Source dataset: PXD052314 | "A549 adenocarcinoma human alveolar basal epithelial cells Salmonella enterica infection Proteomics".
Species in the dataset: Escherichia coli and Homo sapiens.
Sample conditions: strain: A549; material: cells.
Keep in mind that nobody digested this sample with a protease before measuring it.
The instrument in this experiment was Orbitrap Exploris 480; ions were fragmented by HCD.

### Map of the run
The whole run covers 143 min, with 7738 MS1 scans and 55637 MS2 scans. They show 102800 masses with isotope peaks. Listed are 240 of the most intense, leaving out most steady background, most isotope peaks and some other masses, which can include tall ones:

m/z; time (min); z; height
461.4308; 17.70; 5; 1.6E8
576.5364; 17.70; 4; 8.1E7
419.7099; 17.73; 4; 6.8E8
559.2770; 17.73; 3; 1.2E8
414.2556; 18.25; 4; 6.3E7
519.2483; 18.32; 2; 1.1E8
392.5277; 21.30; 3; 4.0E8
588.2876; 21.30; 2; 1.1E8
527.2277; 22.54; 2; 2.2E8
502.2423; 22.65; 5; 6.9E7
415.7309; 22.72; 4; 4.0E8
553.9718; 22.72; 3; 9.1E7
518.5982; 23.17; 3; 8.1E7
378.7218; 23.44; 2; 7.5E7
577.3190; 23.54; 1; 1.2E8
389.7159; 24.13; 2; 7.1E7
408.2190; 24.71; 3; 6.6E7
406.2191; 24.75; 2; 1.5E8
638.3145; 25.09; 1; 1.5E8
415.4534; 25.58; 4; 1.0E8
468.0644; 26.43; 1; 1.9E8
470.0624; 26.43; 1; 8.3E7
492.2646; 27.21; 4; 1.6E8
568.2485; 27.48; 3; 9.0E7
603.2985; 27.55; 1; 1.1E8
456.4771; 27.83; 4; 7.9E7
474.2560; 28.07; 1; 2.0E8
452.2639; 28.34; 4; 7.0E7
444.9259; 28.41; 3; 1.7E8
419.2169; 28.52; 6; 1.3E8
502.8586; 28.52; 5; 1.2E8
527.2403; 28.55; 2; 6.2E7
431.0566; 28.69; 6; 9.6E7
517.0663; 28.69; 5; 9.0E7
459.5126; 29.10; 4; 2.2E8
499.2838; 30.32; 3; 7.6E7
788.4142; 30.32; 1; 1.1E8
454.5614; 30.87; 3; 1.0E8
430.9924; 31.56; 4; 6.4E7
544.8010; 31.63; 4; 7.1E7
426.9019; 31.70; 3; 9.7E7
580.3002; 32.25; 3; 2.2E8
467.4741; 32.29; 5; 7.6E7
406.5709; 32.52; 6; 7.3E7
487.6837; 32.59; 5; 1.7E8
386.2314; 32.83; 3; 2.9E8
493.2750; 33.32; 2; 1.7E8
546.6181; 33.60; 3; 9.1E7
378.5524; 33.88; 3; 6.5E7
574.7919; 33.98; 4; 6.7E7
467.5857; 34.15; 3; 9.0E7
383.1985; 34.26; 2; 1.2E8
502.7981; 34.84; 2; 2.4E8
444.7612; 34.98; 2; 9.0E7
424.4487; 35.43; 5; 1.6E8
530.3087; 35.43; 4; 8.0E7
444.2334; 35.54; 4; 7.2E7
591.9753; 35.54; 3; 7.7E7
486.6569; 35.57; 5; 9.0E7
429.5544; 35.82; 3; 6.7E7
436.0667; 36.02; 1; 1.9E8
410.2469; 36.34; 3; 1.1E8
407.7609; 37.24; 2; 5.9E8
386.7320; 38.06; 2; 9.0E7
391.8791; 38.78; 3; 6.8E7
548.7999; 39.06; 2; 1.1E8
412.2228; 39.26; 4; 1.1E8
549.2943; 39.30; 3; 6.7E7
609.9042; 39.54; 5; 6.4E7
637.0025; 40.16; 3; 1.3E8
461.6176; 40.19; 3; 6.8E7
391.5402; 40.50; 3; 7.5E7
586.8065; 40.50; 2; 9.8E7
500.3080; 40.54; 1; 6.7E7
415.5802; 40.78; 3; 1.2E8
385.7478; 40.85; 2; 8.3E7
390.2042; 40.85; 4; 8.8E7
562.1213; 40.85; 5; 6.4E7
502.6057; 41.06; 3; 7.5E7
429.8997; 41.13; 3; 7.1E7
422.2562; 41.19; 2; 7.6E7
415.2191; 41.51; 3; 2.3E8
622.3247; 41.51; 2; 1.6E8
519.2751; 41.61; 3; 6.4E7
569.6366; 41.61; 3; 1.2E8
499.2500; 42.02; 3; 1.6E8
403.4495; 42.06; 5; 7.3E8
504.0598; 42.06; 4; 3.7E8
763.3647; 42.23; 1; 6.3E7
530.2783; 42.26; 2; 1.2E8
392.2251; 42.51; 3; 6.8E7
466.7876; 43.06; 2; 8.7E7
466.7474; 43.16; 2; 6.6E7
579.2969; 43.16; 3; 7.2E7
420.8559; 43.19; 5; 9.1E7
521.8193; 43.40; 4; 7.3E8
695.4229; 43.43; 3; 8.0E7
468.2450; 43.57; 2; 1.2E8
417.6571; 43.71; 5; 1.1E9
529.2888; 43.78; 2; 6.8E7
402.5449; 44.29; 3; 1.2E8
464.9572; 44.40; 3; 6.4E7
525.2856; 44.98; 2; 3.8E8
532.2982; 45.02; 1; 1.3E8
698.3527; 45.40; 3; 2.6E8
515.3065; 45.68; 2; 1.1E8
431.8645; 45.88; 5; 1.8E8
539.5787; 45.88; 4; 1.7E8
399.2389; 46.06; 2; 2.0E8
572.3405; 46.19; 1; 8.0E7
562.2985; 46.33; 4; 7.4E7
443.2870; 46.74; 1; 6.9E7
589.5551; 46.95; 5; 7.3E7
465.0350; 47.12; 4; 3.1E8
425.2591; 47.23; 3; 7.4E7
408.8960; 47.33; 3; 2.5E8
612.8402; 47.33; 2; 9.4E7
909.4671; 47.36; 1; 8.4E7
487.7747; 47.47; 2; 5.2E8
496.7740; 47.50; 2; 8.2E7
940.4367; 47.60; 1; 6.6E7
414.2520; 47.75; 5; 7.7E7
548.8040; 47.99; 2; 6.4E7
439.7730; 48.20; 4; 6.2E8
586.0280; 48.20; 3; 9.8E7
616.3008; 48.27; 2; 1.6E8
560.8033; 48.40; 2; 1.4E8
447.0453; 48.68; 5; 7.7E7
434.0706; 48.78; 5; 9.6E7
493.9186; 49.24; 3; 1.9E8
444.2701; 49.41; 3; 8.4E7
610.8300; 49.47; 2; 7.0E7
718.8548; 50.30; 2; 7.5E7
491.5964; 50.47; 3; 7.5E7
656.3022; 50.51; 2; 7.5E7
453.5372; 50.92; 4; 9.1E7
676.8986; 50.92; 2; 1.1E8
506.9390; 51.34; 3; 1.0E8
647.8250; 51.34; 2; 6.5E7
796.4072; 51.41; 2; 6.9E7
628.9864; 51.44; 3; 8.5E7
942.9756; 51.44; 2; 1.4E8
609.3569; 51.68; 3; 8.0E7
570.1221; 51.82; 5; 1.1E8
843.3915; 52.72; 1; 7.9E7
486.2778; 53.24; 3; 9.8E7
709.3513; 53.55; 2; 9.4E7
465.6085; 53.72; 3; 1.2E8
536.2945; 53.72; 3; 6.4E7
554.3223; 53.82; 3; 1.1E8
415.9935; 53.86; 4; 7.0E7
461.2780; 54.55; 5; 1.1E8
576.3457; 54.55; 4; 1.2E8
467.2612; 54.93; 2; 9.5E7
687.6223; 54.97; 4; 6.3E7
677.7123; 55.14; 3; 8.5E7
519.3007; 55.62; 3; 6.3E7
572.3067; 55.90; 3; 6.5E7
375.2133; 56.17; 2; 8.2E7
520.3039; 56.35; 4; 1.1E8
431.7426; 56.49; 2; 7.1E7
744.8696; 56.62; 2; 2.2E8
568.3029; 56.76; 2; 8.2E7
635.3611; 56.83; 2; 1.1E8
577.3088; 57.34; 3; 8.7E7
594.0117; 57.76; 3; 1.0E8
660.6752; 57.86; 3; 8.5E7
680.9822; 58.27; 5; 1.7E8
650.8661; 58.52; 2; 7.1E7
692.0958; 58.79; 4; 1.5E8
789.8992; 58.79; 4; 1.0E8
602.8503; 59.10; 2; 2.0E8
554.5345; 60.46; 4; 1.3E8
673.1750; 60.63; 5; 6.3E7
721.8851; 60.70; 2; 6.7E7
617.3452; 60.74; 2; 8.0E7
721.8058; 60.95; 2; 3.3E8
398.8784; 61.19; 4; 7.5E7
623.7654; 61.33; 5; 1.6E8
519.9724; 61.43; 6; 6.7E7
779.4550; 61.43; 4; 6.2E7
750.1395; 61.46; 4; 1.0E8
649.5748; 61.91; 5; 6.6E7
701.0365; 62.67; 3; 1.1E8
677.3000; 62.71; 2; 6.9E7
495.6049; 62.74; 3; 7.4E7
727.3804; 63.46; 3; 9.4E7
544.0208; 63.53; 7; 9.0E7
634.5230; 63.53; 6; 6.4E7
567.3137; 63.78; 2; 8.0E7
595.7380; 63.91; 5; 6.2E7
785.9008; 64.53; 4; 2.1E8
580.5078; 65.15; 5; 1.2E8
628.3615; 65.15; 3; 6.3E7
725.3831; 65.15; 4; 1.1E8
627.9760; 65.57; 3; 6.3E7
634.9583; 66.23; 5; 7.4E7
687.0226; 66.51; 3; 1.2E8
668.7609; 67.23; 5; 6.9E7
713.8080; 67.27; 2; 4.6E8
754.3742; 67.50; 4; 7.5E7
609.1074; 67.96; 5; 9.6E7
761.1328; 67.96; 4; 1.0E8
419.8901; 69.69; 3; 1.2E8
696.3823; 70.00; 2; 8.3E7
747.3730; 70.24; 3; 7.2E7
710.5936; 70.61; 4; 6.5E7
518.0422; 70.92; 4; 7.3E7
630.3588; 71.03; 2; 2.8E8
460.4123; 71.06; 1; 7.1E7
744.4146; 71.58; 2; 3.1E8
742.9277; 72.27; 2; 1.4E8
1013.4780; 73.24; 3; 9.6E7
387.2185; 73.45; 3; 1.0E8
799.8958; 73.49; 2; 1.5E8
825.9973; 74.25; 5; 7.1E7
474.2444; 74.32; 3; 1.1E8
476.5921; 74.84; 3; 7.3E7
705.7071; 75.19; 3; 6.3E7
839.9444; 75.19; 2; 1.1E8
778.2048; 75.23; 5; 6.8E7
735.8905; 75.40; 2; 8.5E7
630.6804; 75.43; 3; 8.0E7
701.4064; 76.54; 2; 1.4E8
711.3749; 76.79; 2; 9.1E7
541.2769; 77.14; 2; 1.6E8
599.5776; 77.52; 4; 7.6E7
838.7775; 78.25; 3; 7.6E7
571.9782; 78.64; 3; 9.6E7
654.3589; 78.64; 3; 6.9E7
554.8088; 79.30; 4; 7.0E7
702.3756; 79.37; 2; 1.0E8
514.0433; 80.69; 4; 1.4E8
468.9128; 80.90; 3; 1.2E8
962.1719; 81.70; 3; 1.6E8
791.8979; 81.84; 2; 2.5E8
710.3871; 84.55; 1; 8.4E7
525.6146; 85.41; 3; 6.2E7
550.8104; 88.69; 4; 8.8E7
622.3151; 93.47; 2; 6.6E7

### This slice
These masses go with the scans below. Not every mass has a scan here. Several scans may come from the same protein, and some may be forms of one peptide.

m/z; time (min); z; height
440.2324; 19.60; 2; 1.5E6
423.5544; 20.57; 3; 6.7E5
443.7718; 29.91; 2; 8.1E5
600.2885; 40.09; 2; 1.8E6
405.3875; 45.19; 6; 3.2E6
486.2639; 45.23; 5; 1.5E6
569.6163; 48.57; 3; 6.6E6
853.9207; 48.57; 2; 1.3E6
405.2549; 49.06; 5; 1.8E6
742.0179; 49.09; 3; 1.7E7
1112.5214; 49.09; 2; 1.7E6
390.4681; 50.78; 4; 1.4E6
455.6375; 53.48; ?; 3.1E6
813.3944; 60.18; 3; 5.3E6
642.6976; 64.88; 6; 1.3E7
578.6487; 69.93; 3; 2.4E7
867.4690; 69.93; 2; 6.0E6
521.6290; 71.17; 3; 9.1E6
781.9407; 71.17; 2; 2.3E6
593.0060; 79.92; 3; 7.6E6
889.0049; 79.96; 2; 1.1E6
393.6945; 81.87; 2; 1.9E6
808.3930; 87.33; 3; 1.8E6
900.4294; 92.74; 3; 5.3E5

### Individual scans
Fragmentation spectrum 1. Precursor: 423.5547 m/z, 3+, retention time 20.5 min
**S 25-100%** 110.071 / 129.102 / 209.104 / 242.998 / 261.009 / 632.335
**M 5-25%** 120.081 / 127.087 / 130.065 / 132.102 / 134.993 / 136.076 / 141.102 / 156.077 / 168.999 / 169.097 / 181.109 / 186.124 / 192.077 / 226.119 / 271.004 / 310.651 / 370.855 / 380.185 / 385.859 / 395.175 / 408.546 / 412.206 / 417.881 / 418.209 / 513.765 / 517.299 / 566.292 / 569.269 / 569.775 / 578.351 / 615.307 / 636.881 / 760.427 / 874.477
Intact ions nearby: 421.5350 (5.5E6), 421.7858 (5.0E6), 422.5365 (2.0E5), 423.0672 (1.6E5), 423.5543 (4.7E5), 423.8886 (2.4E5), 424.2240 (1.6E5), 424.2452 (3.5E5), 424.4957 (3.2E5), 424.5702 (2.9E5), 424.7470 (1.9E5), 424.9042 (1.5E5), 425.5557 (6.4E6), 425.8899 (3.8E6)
Leading candidate: HAWNKDRTQI (confidence 99%)
Annotation: Imm-H 110.071, y1 132.102, a2 181.109, b2 209.104, b5-NH3++ 310.651, b3 395.175, parent-NH3+++ 417.881, y9++ 566.292, y5-NH3 615.307, y5 632.335, y6 760.427, y7 874.477

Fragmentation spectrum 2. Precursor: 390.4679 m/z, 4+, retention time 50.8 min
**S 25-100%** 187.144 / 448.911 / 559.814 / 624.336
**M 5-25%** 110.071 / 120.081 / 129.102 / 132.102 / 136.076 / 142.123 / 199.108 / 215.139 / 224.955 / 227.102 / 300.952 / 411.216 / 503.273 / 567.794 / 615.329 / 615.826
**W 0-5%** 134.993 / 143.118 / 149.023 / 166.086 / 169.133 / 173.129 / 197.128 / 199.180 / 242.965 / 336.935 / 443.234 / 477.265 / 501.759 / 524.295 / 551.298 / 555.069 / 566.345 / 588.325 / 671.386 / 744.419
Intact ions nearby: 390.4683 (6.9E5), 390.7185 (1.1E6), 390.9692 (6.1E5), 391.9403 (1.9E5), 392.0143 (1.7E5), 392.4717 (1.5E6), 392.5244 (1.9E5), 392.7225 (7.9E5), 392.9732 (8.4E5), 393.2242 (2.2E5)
Leading candidate: TIPEAFRGVHRYL (confidence 99%)
Annotation: Imm-H 110.071, Imm-F 120.081, y1 132.102, Imm-Y 136.076, a2 187.144, b2-H2O 197.128, int PE-CO 199.108, b2 215.139, int PE 227.102, y11++++ 336.935, y11+++ 448.911, b9-H2O++ 477.265, y8++ 524.295, y9-NH3++ 551.298, y9++ 559.814, y4 588.325, y10-H2O++ 615.329, y10-NH3++ 615.826, y10++ 624.336, y6 744.419

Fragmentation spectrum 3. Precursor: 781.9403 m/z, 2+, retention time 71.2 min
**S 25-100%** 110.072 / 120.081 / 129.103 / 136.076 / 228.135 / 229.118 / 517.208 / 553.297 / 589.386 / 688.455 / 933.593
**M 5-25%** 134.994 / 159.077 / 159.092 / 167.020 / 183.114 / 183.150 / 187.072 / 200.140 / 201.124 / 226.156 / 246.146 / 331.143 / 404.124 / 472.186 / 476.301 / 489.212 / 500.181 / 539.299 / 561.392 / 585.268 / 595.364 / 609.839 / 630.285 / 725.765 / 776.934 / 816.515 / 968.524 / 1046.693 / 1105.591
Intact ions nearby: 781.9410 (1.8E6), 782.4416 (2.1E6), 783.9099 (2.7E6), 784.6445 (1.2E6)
Leading candidate: ADCNLLPKLHIVQV (confidence 99%)
Annotation: Imm-H 110.072, a2 159.077, b2 187.072, y2-H2O 228.135, y2-NH3 229.118, y2 246.146, int CNL 331.143, b4 404.124, int PKLH 476.301, a5 489.212, b5-NH3 500.181, b5 517.208, b10++ 553.297, int PKLHI 589.386, y5 595.364, b11++ 609.839, b6 630.285, int PKLHIV 688.455, y8 933.593, b9 968.524, b10 1105.591

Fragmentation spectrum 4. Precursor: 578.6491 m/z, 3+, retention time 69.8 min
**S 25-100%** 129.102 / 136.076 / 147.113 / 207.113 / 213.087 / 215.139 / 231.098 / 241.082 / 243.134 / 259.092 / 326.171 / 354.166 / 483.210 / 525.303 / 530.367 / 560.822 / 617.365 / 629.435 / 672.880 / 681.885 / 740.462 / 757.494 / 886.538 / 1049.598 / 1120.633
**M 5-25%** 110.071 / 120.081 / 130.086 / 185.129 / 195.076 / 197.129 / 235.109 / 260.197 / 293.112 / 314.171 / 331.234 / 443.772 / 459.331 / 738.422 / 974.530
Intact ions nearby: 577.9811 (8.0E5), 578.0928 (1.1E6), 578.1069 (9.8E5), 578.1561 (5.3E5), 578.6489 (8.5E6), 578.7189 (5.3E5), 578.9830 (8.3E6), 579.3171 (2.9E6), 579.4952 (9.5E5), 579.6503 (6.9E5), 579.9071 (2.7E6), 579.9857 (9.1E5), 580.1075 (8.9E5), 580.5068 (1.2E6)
Leading candidate: EEIELAYEQVAKALK (confidence 99%)
Annotation: y1-H2O 129.102, y1-NH3 130.086, Imm-Y 136.076, y1 147.113, int LA 185.129, int AY-CO 207.113, int EI-CO 215.139, a2 231.098, int AY 235.109, b2-H2O 241.082, int EI 243.134, b2 259.092, y2 260.197, int YE 293.112, int ELA 314.171, y3 331.234, b3-H2O 354.166, y8++ 443.772, y4 459.331, b4-H2O 483.210, y9++ 525.303, y5 530.367, y10++ 560.822, y11++ 617.365, y6 629.435, y12-H2O++ 672.880, y12++ 681.885, y13++ 738.422, y7-NH3 740.462, y7 757.494, y8 886.538, y9 1049.598, y10 1120.633

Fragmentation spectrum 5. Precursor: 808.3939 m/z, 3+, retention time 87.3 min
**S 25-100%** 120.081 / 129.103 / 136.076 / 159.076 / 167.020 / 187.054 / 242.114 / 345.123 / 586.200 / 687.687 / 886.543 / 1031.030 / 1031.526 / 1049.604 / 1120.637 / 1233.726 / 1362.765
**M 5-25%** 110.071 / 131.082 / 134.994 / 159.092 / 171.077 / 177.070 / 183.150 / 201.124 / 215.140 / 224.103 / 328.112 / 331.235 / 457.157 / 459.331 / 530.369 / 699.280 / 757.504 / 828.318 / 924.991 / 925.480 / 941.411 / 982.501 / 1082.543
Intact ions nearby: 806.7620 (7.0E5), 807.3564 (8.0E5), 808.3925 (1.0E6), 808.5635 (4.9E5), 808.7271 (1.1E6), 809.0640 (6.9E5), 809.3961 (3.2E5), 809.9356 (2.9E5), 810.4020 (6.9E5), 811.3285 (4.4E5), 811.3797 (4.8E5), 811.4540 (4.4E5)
Compared with scan 4, this peptide measures about 689.23 Da heavier. Shared peaks include that scan's y3, y4, y5, y7, y8, y9 and y10.
Leading candidate: ASTCPDDEEIELAYEQVAKALK (confidence 99%)
Annotation: y1-H2O 129.103, a2 131.082, Imm-Y 136.076, b2 159.076, b3-H2O 242.114, y3 331.235, b4-H2O 345.123, int PDDE 457.157, y4 459.331, y5 530.369, int PDDEE 586.200, y7 757.504, y8 886.543, y16++ 924.991, y17++ 982.501, y18++ 1031.030, y18++ isotope 1031.526, y9 1049.604, y19++ 1082.543, y10 1120.637, y11 1233.726, y12 1362.765

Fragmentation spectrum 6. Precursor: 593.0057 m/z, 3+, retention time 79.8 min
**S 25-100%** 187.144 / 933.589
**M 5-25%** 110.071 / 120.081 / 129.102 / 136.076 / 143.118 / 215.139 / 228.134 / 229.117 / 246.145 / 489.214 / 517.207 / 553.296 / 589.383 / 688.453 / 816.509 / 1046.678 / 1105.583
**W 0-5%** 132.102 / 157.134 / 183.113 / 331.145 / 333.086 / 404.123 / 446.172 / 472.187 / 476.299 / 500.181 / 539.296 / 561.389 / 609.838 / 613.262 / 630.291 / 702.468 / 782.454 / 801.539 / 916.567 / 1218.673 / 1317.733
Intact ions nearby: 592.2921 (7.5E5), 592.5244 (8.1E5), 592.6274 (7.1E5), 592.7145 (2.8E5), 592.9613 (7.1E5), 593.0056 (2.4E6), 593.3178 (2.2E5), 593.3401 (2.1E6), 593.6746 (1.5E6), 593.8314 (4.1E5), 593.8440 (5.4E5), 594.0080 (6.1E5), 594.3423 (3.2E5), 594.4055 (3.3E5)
Leading candidate: TLADCNLLPKLHIVQV (confidence 90%)
Annotation: Imm-H 110.071, a2 187.144, b2 215.139, y2-H2O 228.134, y2-NH3 229.117, y2 246.145, int CNL 331.145, int DCN 333.086, int ADCN 404.123, int DCNL 446.172, int PKLH 476.299, int PKLHI 589.383, int PKLHIV 688.453, y8-NH3 916.567, y8 933.589, y9 1046.678

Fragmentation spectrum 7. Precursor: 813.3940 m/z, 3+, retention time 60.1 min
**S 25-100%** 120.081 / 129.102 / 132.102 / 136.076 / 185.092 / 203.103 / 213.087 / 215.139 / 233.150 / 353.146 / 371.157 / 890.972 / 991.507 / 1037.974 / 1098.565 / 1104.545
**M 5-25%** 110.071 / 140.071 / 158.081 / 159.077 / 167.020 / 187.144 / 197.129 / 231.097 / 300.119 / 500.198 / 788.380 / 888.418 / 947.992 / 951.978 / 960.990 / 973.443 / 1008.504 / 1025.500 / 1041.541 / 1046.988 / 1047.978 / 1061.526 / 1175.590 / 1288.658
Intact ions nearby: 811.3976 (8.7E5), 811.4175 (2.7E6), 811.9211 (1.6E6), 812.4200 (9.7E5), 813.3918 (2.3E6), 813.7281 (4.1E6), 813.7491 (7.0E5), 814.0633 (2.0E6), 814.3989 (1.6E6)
Leading candidate: ETSAEDEGVSQRKFLDGNELTL (confidence 90%)
Annotation: Imm-F 120.081, y1 132.102, int SA 159.077, a2 203.103, b2-H2O 213.087, y2-H2O 215.139, b2 231.097, y2 233.150, b3-H2O 300.119, b4-H2O 371.157, b5-H2O 500.198, b16-NH3++ 888.418, y17-H2O++ 951.978, y17++ 960.990, b18-H2O++ 973.443, y18++ 1025.500, b19-H2O++ 1037.974, y20++ 1104.545

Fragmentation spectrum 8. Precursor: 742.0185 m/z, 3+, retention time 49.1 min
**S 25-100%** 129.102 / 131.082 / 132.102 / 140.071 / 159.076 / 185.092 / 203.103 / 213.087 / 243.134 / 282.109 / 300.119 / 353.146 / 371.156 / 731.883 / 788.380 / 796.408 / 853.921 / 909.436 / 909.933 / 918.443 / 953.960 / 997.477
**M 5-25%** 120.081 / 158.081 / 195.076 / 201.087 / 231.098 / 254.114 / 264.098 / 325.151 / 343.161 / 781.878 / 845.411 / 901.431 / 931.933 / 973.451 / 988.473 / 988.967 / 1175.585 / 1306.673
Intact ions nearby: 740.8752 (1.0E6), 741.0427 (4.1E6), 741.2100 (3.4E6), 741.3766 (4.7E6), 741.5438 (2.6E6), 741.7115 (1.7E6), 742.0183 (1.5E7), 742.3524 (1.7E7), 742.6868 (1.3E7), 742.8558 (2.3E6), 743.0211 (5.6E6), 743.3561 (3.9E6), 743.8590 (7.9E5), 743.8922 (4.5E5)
Relative to scan 7, this peptide measures about 214.13 Da lighter. Shared peaks include that scan's b2 and y1. Shifted by that mass, divided by the ion's charge: that scan's y17++ to 853.921 (y15++ here), y18++ to 918.443 (y16++ here), y20++ to 997.477 (y18++ here).
Leading candidate: ETSAEDEGVSQRKFLDGNEL (confidence 90%)
Annotation: Imm-F 120.081, int SA-CO 131.082, y1 132.102, int SA 159.076, int AE 201.087, a2 203.103, b2-H2O 213.087, b2 231.098, y2-H2O 243.134, b3-H2O 300.119, b4-H2O 371.156, y13++ 731.883, y14++ 796.408, y15-NH3++ 845.411, y15++ 853.921, y16-H2O++ 909.436, y16-NH3++ 909.933, y16++ 918.443, y17++ 953.960, b18-H2O++ 973.451, y18-H2O++ 988.473, y18-NH3++ 988.967, y18++ 997.477, y11 1306.673

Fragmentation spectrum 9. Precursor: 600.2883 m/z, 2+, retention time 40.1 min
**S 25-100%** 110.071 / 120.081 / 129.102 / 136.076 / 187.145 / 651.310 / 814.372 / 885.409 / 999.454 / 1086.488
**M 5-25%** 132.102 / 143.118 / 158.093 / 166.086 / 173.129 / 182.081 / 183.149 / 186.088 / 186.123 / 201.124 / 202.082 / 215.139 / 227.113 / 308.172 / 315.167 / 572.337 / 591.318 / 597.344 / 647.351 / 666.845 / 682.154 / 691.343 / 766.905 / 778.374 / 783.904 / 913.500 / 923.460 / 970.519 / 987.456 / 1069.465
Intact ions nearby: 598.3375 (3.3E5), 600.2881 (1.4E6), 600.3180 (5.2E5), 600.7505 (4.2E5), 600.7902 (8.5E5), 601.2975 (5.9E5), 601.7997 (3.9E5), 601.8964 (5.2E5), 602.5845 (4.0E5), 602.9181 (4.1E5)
Leading candidate: LSNAYAREEF (confidence 99%)
Annotation: Imm-F 120.081, Imm-Y 136.076, int NA-CO 158.093, y1 166.086, a2 173.129, int NA 186.088, b2 201.124, int SN 202.082, b3 315.167, y5 651.310, y6 814.372, y7 885.409, y8 999.454, y9-NH3 1069.465, y9 1086.488

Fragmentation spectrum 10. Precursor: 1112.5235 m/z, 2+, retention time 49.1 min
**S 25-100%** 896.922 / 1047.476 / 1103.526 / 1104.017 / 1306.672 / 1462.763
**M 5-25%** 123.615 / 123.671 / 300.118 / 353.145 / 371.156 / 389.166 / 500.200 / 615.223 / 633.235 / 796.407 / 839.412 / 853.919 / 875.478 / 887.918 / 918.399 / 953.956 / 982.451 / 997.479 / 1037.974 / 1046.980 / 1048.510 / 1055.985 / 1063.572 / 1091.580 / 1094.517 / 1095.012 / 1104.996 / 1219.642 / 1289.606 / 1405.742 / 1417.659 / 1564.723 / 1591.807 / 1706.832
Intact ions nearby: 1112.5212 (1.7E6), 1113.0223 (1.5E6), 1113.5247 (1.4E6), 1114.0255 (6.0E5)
Same neutral mass as scan 8, at another charge and at about the same time. Shared peaks include that scan's y11, y14++, y15++, y17++ and y18++.
Leading candidate: ETSAEDEGVSQRKFLDGNEL (confidence 99%)
Annotation: b3-H2O 300.118, b4-H2O 371.156, b4 389.166, b5-H2O 500.200, b6-H2O 615.223, b6 633.235, y14++ 796.407, b15++ 839.412, y15++ 853.919, b16-H2O++ 887.918, b16++ 896.922, y17++ 953.956, b18++ 982.451, y18++ 997.479, b19-H2O++ 1037.974, b19++ 1046.980, b19++ isotope 1047.476, y9 1091.580, parent-NH3++ 1104.017, y10 1219.642, y11 1306.672, y12 1405.742, b13 1417.659, y13 1462.763, b14 1564.723, y14 1591.807, y15 1706.832

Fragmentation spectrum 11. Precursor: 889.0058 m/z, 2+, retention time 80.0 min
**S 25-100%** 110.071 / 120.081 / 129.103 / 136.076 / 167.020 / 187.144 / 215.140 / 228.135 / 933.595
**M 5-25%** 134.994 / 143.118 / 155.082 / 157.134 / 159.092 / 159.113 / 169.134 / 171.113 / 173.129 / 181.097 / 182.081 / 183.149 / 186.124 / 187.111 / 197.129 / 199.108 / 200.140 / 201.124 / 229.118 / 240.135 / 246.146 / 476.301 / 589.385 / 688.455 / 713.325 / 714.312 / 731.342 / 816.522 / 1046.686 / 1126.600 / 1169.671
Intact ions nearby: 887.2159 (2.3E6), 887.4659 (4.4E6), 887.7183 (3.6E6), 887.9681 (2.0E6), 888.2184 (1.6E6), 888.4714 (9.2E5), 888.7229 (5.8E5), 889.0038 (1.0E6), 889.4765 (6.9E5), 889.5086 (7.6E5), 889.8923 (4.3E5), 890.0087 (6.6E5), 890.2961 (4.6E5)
The same neutral mass as scan 6, at another charge and at about the same time. Recurring here: that scan's b2, y2, y8 and y9.
Leading candidate: TLADCNLLPKLHIVQV (confidence 90%)
Annotation: Imm-H 110.071, a2 187.144, b2-H2O 197.129, b2 215.140, y2-H2O 228.135, y2-NH3 229.118, y2 246.146, int PKLH 476.301, int PKLHI 589.385, int PKLHIV 688.455, b7-H2O 713.325, b7-NH3 714.312, b7 731.342, y8 933.595, y9 1046.686

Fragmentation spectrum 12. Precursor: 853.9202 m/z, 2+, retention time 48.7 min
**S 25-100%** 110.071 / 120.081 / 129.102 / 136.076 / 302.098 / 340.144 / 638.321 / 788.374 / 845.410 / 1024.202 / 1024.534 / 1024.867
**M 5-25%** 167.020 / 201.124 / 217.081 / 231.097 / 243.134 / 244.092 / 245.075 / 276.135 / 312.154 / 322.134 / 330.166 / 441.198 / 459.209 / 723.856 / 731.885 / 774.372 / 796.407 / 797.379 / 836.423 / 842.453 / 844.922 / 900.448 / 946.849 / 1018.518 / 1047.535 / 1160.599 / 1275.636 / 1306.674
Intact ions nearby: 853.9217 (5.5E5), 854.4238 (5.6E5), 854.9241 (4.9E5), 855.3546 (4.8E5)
Compared with scan 10, the neutral mass is about 517.21 Da lighter. The peaks in common include scan 10's y11 and y14++. Shifted by that mass, divided by the ion's charge: scan 10's b13 to 900.448 (b8 here), b14 to 1047.535 (b9 here), b16++ to 638.321 (b11++ here), b18++ to 723.856 (b13++ here), b19++ to 788.374 (b14++ here).
Leading candidate: DEGVSQRKFLDGNEL (confidence 99%)
Annotation: Imm-F 120.081, a2 217.081, y2-H2O 243.134, b2 245.075, b3 302.098, b11++ 638.321, b13++ 723.856, y13++ 731.885, b14++ 788.374, y14++ 796.407, parent-H2O++ 844.922, parent-NH3++ 845.410, b8 900.448, b9 1047.535, b10 1160.599, b11 1275.636, y11 1306.674

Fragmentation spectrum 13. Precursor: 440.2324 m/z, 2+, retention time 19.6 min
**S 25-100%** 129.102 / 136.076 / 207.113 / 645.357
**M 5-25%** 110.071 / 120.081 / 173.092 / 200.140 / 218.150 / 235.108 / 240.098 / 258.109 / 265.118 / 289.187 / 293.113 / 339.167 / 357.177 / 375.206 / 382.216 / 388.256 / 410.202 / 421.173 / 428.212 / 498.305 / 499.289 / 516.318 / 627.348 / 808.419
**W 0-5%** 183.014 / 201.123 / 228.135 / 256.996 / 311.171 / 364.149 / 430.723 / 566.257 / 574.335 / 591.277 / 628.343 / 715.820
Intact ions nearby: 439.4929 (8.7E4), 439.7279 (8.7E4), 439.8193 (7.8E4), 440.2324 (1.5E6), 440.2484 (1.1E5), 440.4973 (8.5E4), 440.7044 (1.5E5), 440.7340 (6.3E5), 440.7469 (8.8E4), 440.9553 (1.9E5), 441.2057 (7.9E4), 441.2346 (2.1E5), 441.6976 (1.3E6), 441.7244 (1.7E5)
Leading candidate: AYEQVAKA (confidence 99%)
Annotation: Imm-Y 136.076, y2-H2O 200.140, y2-NH3 201.123, a2 207.113, y2 218.150, int QV 228.135, b2 235.108, int EQ-H2O 240.098, int EQ 258.109, int YE-CO 265.118, y3 289.187, int YE 293.113, int EQV-H2O 339.167, int EQV 357.177, b3 364.149, y4 388.256, int YEQ 421.173, int EQVA 428.212, y5-NH3 499.289, y5 516.318, b5 591.277, y6-H2O 627.348, y6 645.357, y7 808.419

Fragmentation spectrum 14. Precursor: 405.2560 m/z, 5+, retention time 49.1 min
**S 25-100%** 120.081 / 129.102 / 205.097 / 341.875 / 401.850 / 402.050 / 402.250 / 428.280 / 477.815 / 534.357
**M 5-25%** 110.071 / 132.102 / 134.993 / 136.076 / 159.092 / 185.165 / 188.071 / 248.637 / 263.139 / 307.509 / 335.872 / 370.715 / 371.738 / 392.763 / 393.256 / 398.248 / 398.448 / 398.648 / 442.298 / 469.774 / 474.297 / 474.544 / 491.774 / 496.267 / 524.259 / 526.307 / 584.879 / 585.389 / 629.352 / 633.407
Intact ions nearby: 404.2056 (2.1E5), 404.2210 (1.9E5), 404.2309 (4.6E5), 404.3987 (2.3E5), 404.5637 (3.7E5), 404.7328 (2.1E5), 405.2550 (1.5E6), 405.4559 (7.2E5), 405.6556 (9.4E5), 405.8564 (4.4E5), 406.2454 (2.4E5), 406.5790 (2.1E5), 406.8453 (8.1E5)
Leading candidate: KGRTWKPTLVILRINRA (confidence 90%)
Annotation: Imm-W 159.092, b6-NH3++ 370.715, y6++ 371.738, parent-NH3^5 401.850, parent-NH3^5 isotope 402.050, parent-NH3^5 2nd isotope 402.250, y7++ 428.280, y8++ 477.815, b9-NH3++ 526.307, y9++ 534.357, y10++ 584.879, b5 629.352, y11++ 633.407

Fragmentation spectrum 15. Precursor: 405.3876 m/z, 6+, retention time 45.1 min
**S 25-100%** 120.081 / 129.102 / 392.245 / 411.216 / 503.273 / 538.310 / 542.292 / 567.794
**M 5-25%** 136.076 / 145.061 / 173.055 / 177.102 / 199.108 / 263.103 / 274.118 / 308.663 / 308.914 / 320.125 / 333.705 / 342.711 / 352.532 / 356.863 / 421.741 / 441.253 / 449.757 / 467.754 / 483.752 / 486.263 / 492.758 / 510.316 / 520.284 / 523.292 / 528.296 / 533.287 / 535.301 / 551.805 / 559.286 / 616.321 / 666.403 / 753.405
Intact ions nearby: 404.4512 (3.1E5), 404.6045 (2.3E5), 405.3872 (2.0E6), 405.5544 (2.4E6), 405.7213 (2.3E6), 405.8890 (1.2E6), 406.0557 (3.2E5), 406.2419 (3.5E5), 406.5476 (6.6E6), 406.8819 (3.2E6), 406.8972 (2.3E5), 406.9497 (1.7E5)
Leading candidate: VCKKYRGFTIPEAFRGVHRY (confidence 90%)
Annotation: Imm-F 120.081, Imm-Y 136.076, y10+++ 411.216, y7++ 467.754, parent^5 486.263, y8++ 503.273, b9-H2O++ 533.287, b9++ 542.292, y9-NH3++ 559.286, y9++ 567.794, y10++ 616.321

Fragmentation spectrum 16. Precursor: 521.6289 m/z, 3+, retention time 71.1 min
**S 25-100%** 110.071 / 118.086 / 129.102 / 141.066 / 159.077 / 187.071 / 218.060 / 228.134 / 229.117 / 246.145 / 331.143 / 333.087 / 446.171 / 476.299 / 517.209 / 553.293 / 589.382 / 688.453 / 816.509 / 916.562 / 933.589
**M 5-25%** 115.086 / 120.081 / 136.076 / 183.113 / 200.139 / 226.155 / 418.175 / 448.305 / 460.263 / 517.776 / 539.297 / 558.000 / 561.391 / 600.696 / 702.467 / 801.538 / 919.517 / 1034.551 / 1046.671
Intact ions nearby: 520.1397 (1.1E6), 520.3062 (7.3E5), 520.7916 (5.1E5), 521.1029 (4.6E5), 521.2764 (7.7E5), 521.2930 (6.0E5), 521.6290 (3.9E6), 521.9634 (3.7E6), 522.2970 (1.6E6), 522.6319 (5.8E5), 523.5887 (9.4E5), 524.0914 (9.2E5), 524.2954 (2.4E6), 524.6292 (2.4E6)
Same neutral mass as scan 3, at another charge and at about the same time. The peaks in common include that scan's b2, b5, b10++, y2 and y8.
Leading candidate: ADCNLLPKLHIVQV (confidence 90%)
Annotation: Imm-H 110.071, y1 118.086, a2 159.077, b2 187.071, y2-H2O 228.134, y2-NH3 229.117, y2 246.145, int CNL 331.143, int DCN 333.087, int DCNL 446.171, int PKLH 476.299, b5 517.209, b10++ 553.293, int PKLHI 589.382, int PKLHIV 688.453, y8-NH3 916.562, y8 933.589, y9 1046.671

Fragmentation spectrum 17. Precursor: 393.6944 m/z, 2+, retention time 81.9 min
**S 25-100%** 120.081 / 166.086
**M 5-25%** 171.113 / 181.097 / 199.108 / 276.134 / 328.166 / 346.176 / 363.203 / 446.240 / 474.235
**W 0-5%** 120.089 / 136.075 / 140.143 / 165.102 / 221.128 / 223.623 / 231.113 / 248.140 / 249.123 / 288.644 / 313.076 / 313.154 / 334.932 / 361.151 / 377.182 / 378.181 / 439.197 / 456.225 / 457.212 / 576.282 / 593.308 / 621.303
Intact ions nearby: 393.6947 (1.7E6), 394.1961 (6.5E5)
Leading candidate: unassigned

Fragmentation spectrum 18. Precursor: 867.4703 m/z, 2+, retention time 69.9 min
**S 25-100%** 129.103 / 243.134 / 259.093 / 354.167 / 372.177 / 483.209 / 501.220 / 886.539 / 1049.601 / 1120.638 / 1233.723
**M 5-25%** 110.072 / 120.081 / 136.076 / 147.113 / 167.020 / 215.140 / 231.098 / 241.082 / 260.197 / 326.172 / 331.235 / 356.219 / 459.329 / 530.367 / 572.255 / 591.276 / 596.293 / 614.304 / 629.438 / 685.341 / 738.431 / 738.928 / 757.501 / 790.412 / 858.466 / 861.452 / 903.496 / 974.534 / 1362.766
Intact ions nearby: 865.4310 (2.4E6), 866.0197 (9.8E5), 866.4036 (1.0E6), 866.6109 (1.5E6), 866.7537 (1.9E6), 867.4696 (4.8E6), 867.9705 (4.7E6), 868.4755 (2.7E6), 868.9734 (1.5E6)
The same neutral mass as scan 4, in a different charge state and at about the same time. Shared peaks include scan 4's y4, y5, y6, y7, y8, y9, y10 and y13++.
Leading candidate: EEIELAYEQVAKALK (confidence 99%)
Annotation: y1-H2O 129.103, Imm-Y 136.076, y1 147.113, int EI-CO 215.140, a2 231.098, b2-H2O 241.082, int EI 243.134, b2 259.093, y2 260.197, y3 331.235, b3-H2O 354.167, int IEL 356.219, b3 372.177, y4 459.329, b4-H2O 483.209, b4 501.220, y5 530.367, b5-H2O 596.293, b5 614.304, y6 629.438, b6 685.341, y13++ 738.431, y13++ isotope 738.928, y7 757.501, parent-H2O++ 858.466, y8 886.539, y9 1049.601, y10 1120.638, y11 1233.723, y12 1362.766

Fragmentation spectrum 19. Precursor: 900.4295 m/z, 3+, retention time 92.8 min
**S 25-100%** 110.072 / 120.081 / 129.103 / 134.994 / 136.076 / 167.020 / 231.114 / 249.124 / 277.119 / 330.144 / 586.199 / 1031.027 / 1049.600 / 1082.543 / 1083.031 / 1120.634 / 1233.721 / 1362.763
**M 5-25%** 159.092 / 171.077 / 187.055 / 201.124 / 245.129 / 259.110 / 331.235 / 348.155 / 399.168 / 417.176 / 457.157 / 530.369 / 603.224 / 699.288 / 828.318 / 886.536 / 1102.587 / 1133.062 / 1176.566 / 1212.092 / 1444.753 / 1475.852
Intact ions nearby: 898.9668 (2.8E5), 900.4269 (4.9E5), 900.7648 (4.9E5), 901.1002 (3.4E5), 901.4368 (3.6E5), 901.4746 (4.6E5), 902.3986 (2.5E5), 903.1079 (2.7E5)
Compared with scan 5, this peptide measures about 276.11 Da heavier. Shared peaks include scan 5's y3, y5, y8, y9, y10, y11, y12 and y18++.
Leading candidate: EFASTCPDDEEIELAYEQVAKALK (confidence 99%)
Annotation: Imm-F 120.081, y1-H2O 129.103, Imm-Y 136.076, a2 249.124, b2-H2O 259.110, b2 277.119, b3-H2O 330.144, y3 331.235, b3 348.155, b4-H2O 417.176, int PDDE 457.157, y5 530.369, int PDDEE 586.199, int PDDEEI 699.288, y8 886.536, y18++ 1031.027, y9 1049.600, y10 1120.634, y20++ 1133.062, y21++ 1176.566, y22++ 1212.092, y11 1233.721, y12 1362.763, y13 1475.852

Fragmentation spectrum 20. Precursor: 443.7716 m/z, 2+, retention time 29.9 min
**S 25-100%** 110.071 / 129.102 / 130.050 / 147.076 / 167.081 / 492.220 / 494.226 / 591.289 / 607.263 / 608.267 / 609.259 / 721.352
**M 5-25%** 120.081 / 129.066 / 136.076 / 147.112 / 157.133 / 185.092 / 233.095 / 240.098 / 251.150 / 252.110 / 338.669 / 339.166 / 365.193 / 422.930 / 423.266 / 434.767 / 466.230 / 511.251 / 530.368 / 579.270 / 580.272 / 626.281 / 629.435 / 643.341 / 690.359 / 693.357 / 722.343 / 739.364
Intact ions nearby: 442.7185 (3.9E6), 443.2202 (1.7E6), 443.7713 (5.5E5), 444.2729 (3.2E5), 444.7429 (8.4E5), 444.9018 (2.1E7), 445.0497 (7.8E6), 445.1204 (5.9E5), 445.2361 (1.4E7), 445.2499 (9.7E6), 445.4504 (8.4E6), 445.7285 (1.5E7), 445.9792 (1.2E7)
Compared with scan 4, the neutral mass is about 847.40 Da lighter. Shared peaks include that scan's y1, y5 and y6.
Leading candidate: EQVAKALK (confidence 70%)
Annotation: y1-H2O 129.102, y1 147.112, b2-H2O 240.098, b3-H2O 339.166, parent-H2O++ 434.767, y5 530.368, y6 629.435

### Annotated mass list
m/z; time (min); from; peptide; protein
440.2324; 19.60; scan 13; AYEQVAKA; CLIC1
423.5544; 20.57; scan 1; HAWNKDRTQI; ARPC1B
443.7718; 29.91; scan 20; EQVAKALK (uncertain); CLIC1, if the peptide is right
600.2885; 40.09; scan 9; LSNAYAREEF; CLIC1
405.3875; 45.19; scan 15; VCKKYRGFTIPEAFRGVHRY; CLIC1
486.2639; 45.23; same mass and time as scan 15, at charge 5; VCKKYRGFTIPEAFRGVHRY; CLIC1
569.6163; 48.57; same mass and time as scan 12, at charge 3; DEGVSQRKFLDGNEL; CLIC1
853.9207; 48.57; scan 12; DEGVSQRKFLDGNEL; CLIC1
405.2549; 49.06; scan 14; KGRTWKPTLVILRINRA; ARPC1B
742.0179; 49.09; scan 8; ETSAEDEGVSQRKFLDGNEL; CLIC1
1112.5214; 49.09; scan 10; ETSAEDEGVSQRKFLDGNEL; CLIC1
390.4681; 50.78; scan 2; TIPEAFRGVHRYL; CLIC1
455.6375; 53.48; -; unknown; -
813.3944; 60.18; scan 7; ETSAEDEGVSQRKFLDGNELTL; CLIC1
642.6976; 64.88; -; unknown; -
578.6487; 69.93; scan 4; EEIELAYEQVAKALK; CLIC1
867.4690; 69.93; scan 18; EEIELAYEQVAKALK; CLIC1
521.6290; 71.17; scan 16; ADCNLLPKLHIVQV; CLIC1
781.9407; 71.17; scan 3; ADCNLLPKLHIVQV; CLIC1
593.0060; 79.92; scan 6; TLADCNLLPKLHIVQV; CLIC1
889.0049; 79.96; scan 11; TLADCNLLPKLHIVQV; CLIC1
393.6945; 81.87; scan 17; unknown; -
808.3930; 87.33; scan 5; ASTCPDDEEIELAYEQVAKALK; CLIC1
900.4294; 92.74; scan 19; EFASTCPDDEEIELAYEQVAKALK; CLIC1

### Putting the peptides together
- Scans 1 and 14: 2 peptides of Actin-related protein 2/3 complex subunit 1B (ARPC1B, O15143). These scans cover residues 14-23 and 82-98 of its 372 residues.
- Scans 2, 3, 4, 5, 6, 7, 8, 9, 10, 11, 12, 13, 15, 16, 18 and 19: 12 peptides of Chloride intracellular channel protein 1 (CLIC1, O00299). These scans cover residues 154-241 of its 241 residues. Scan 20 may belong here too.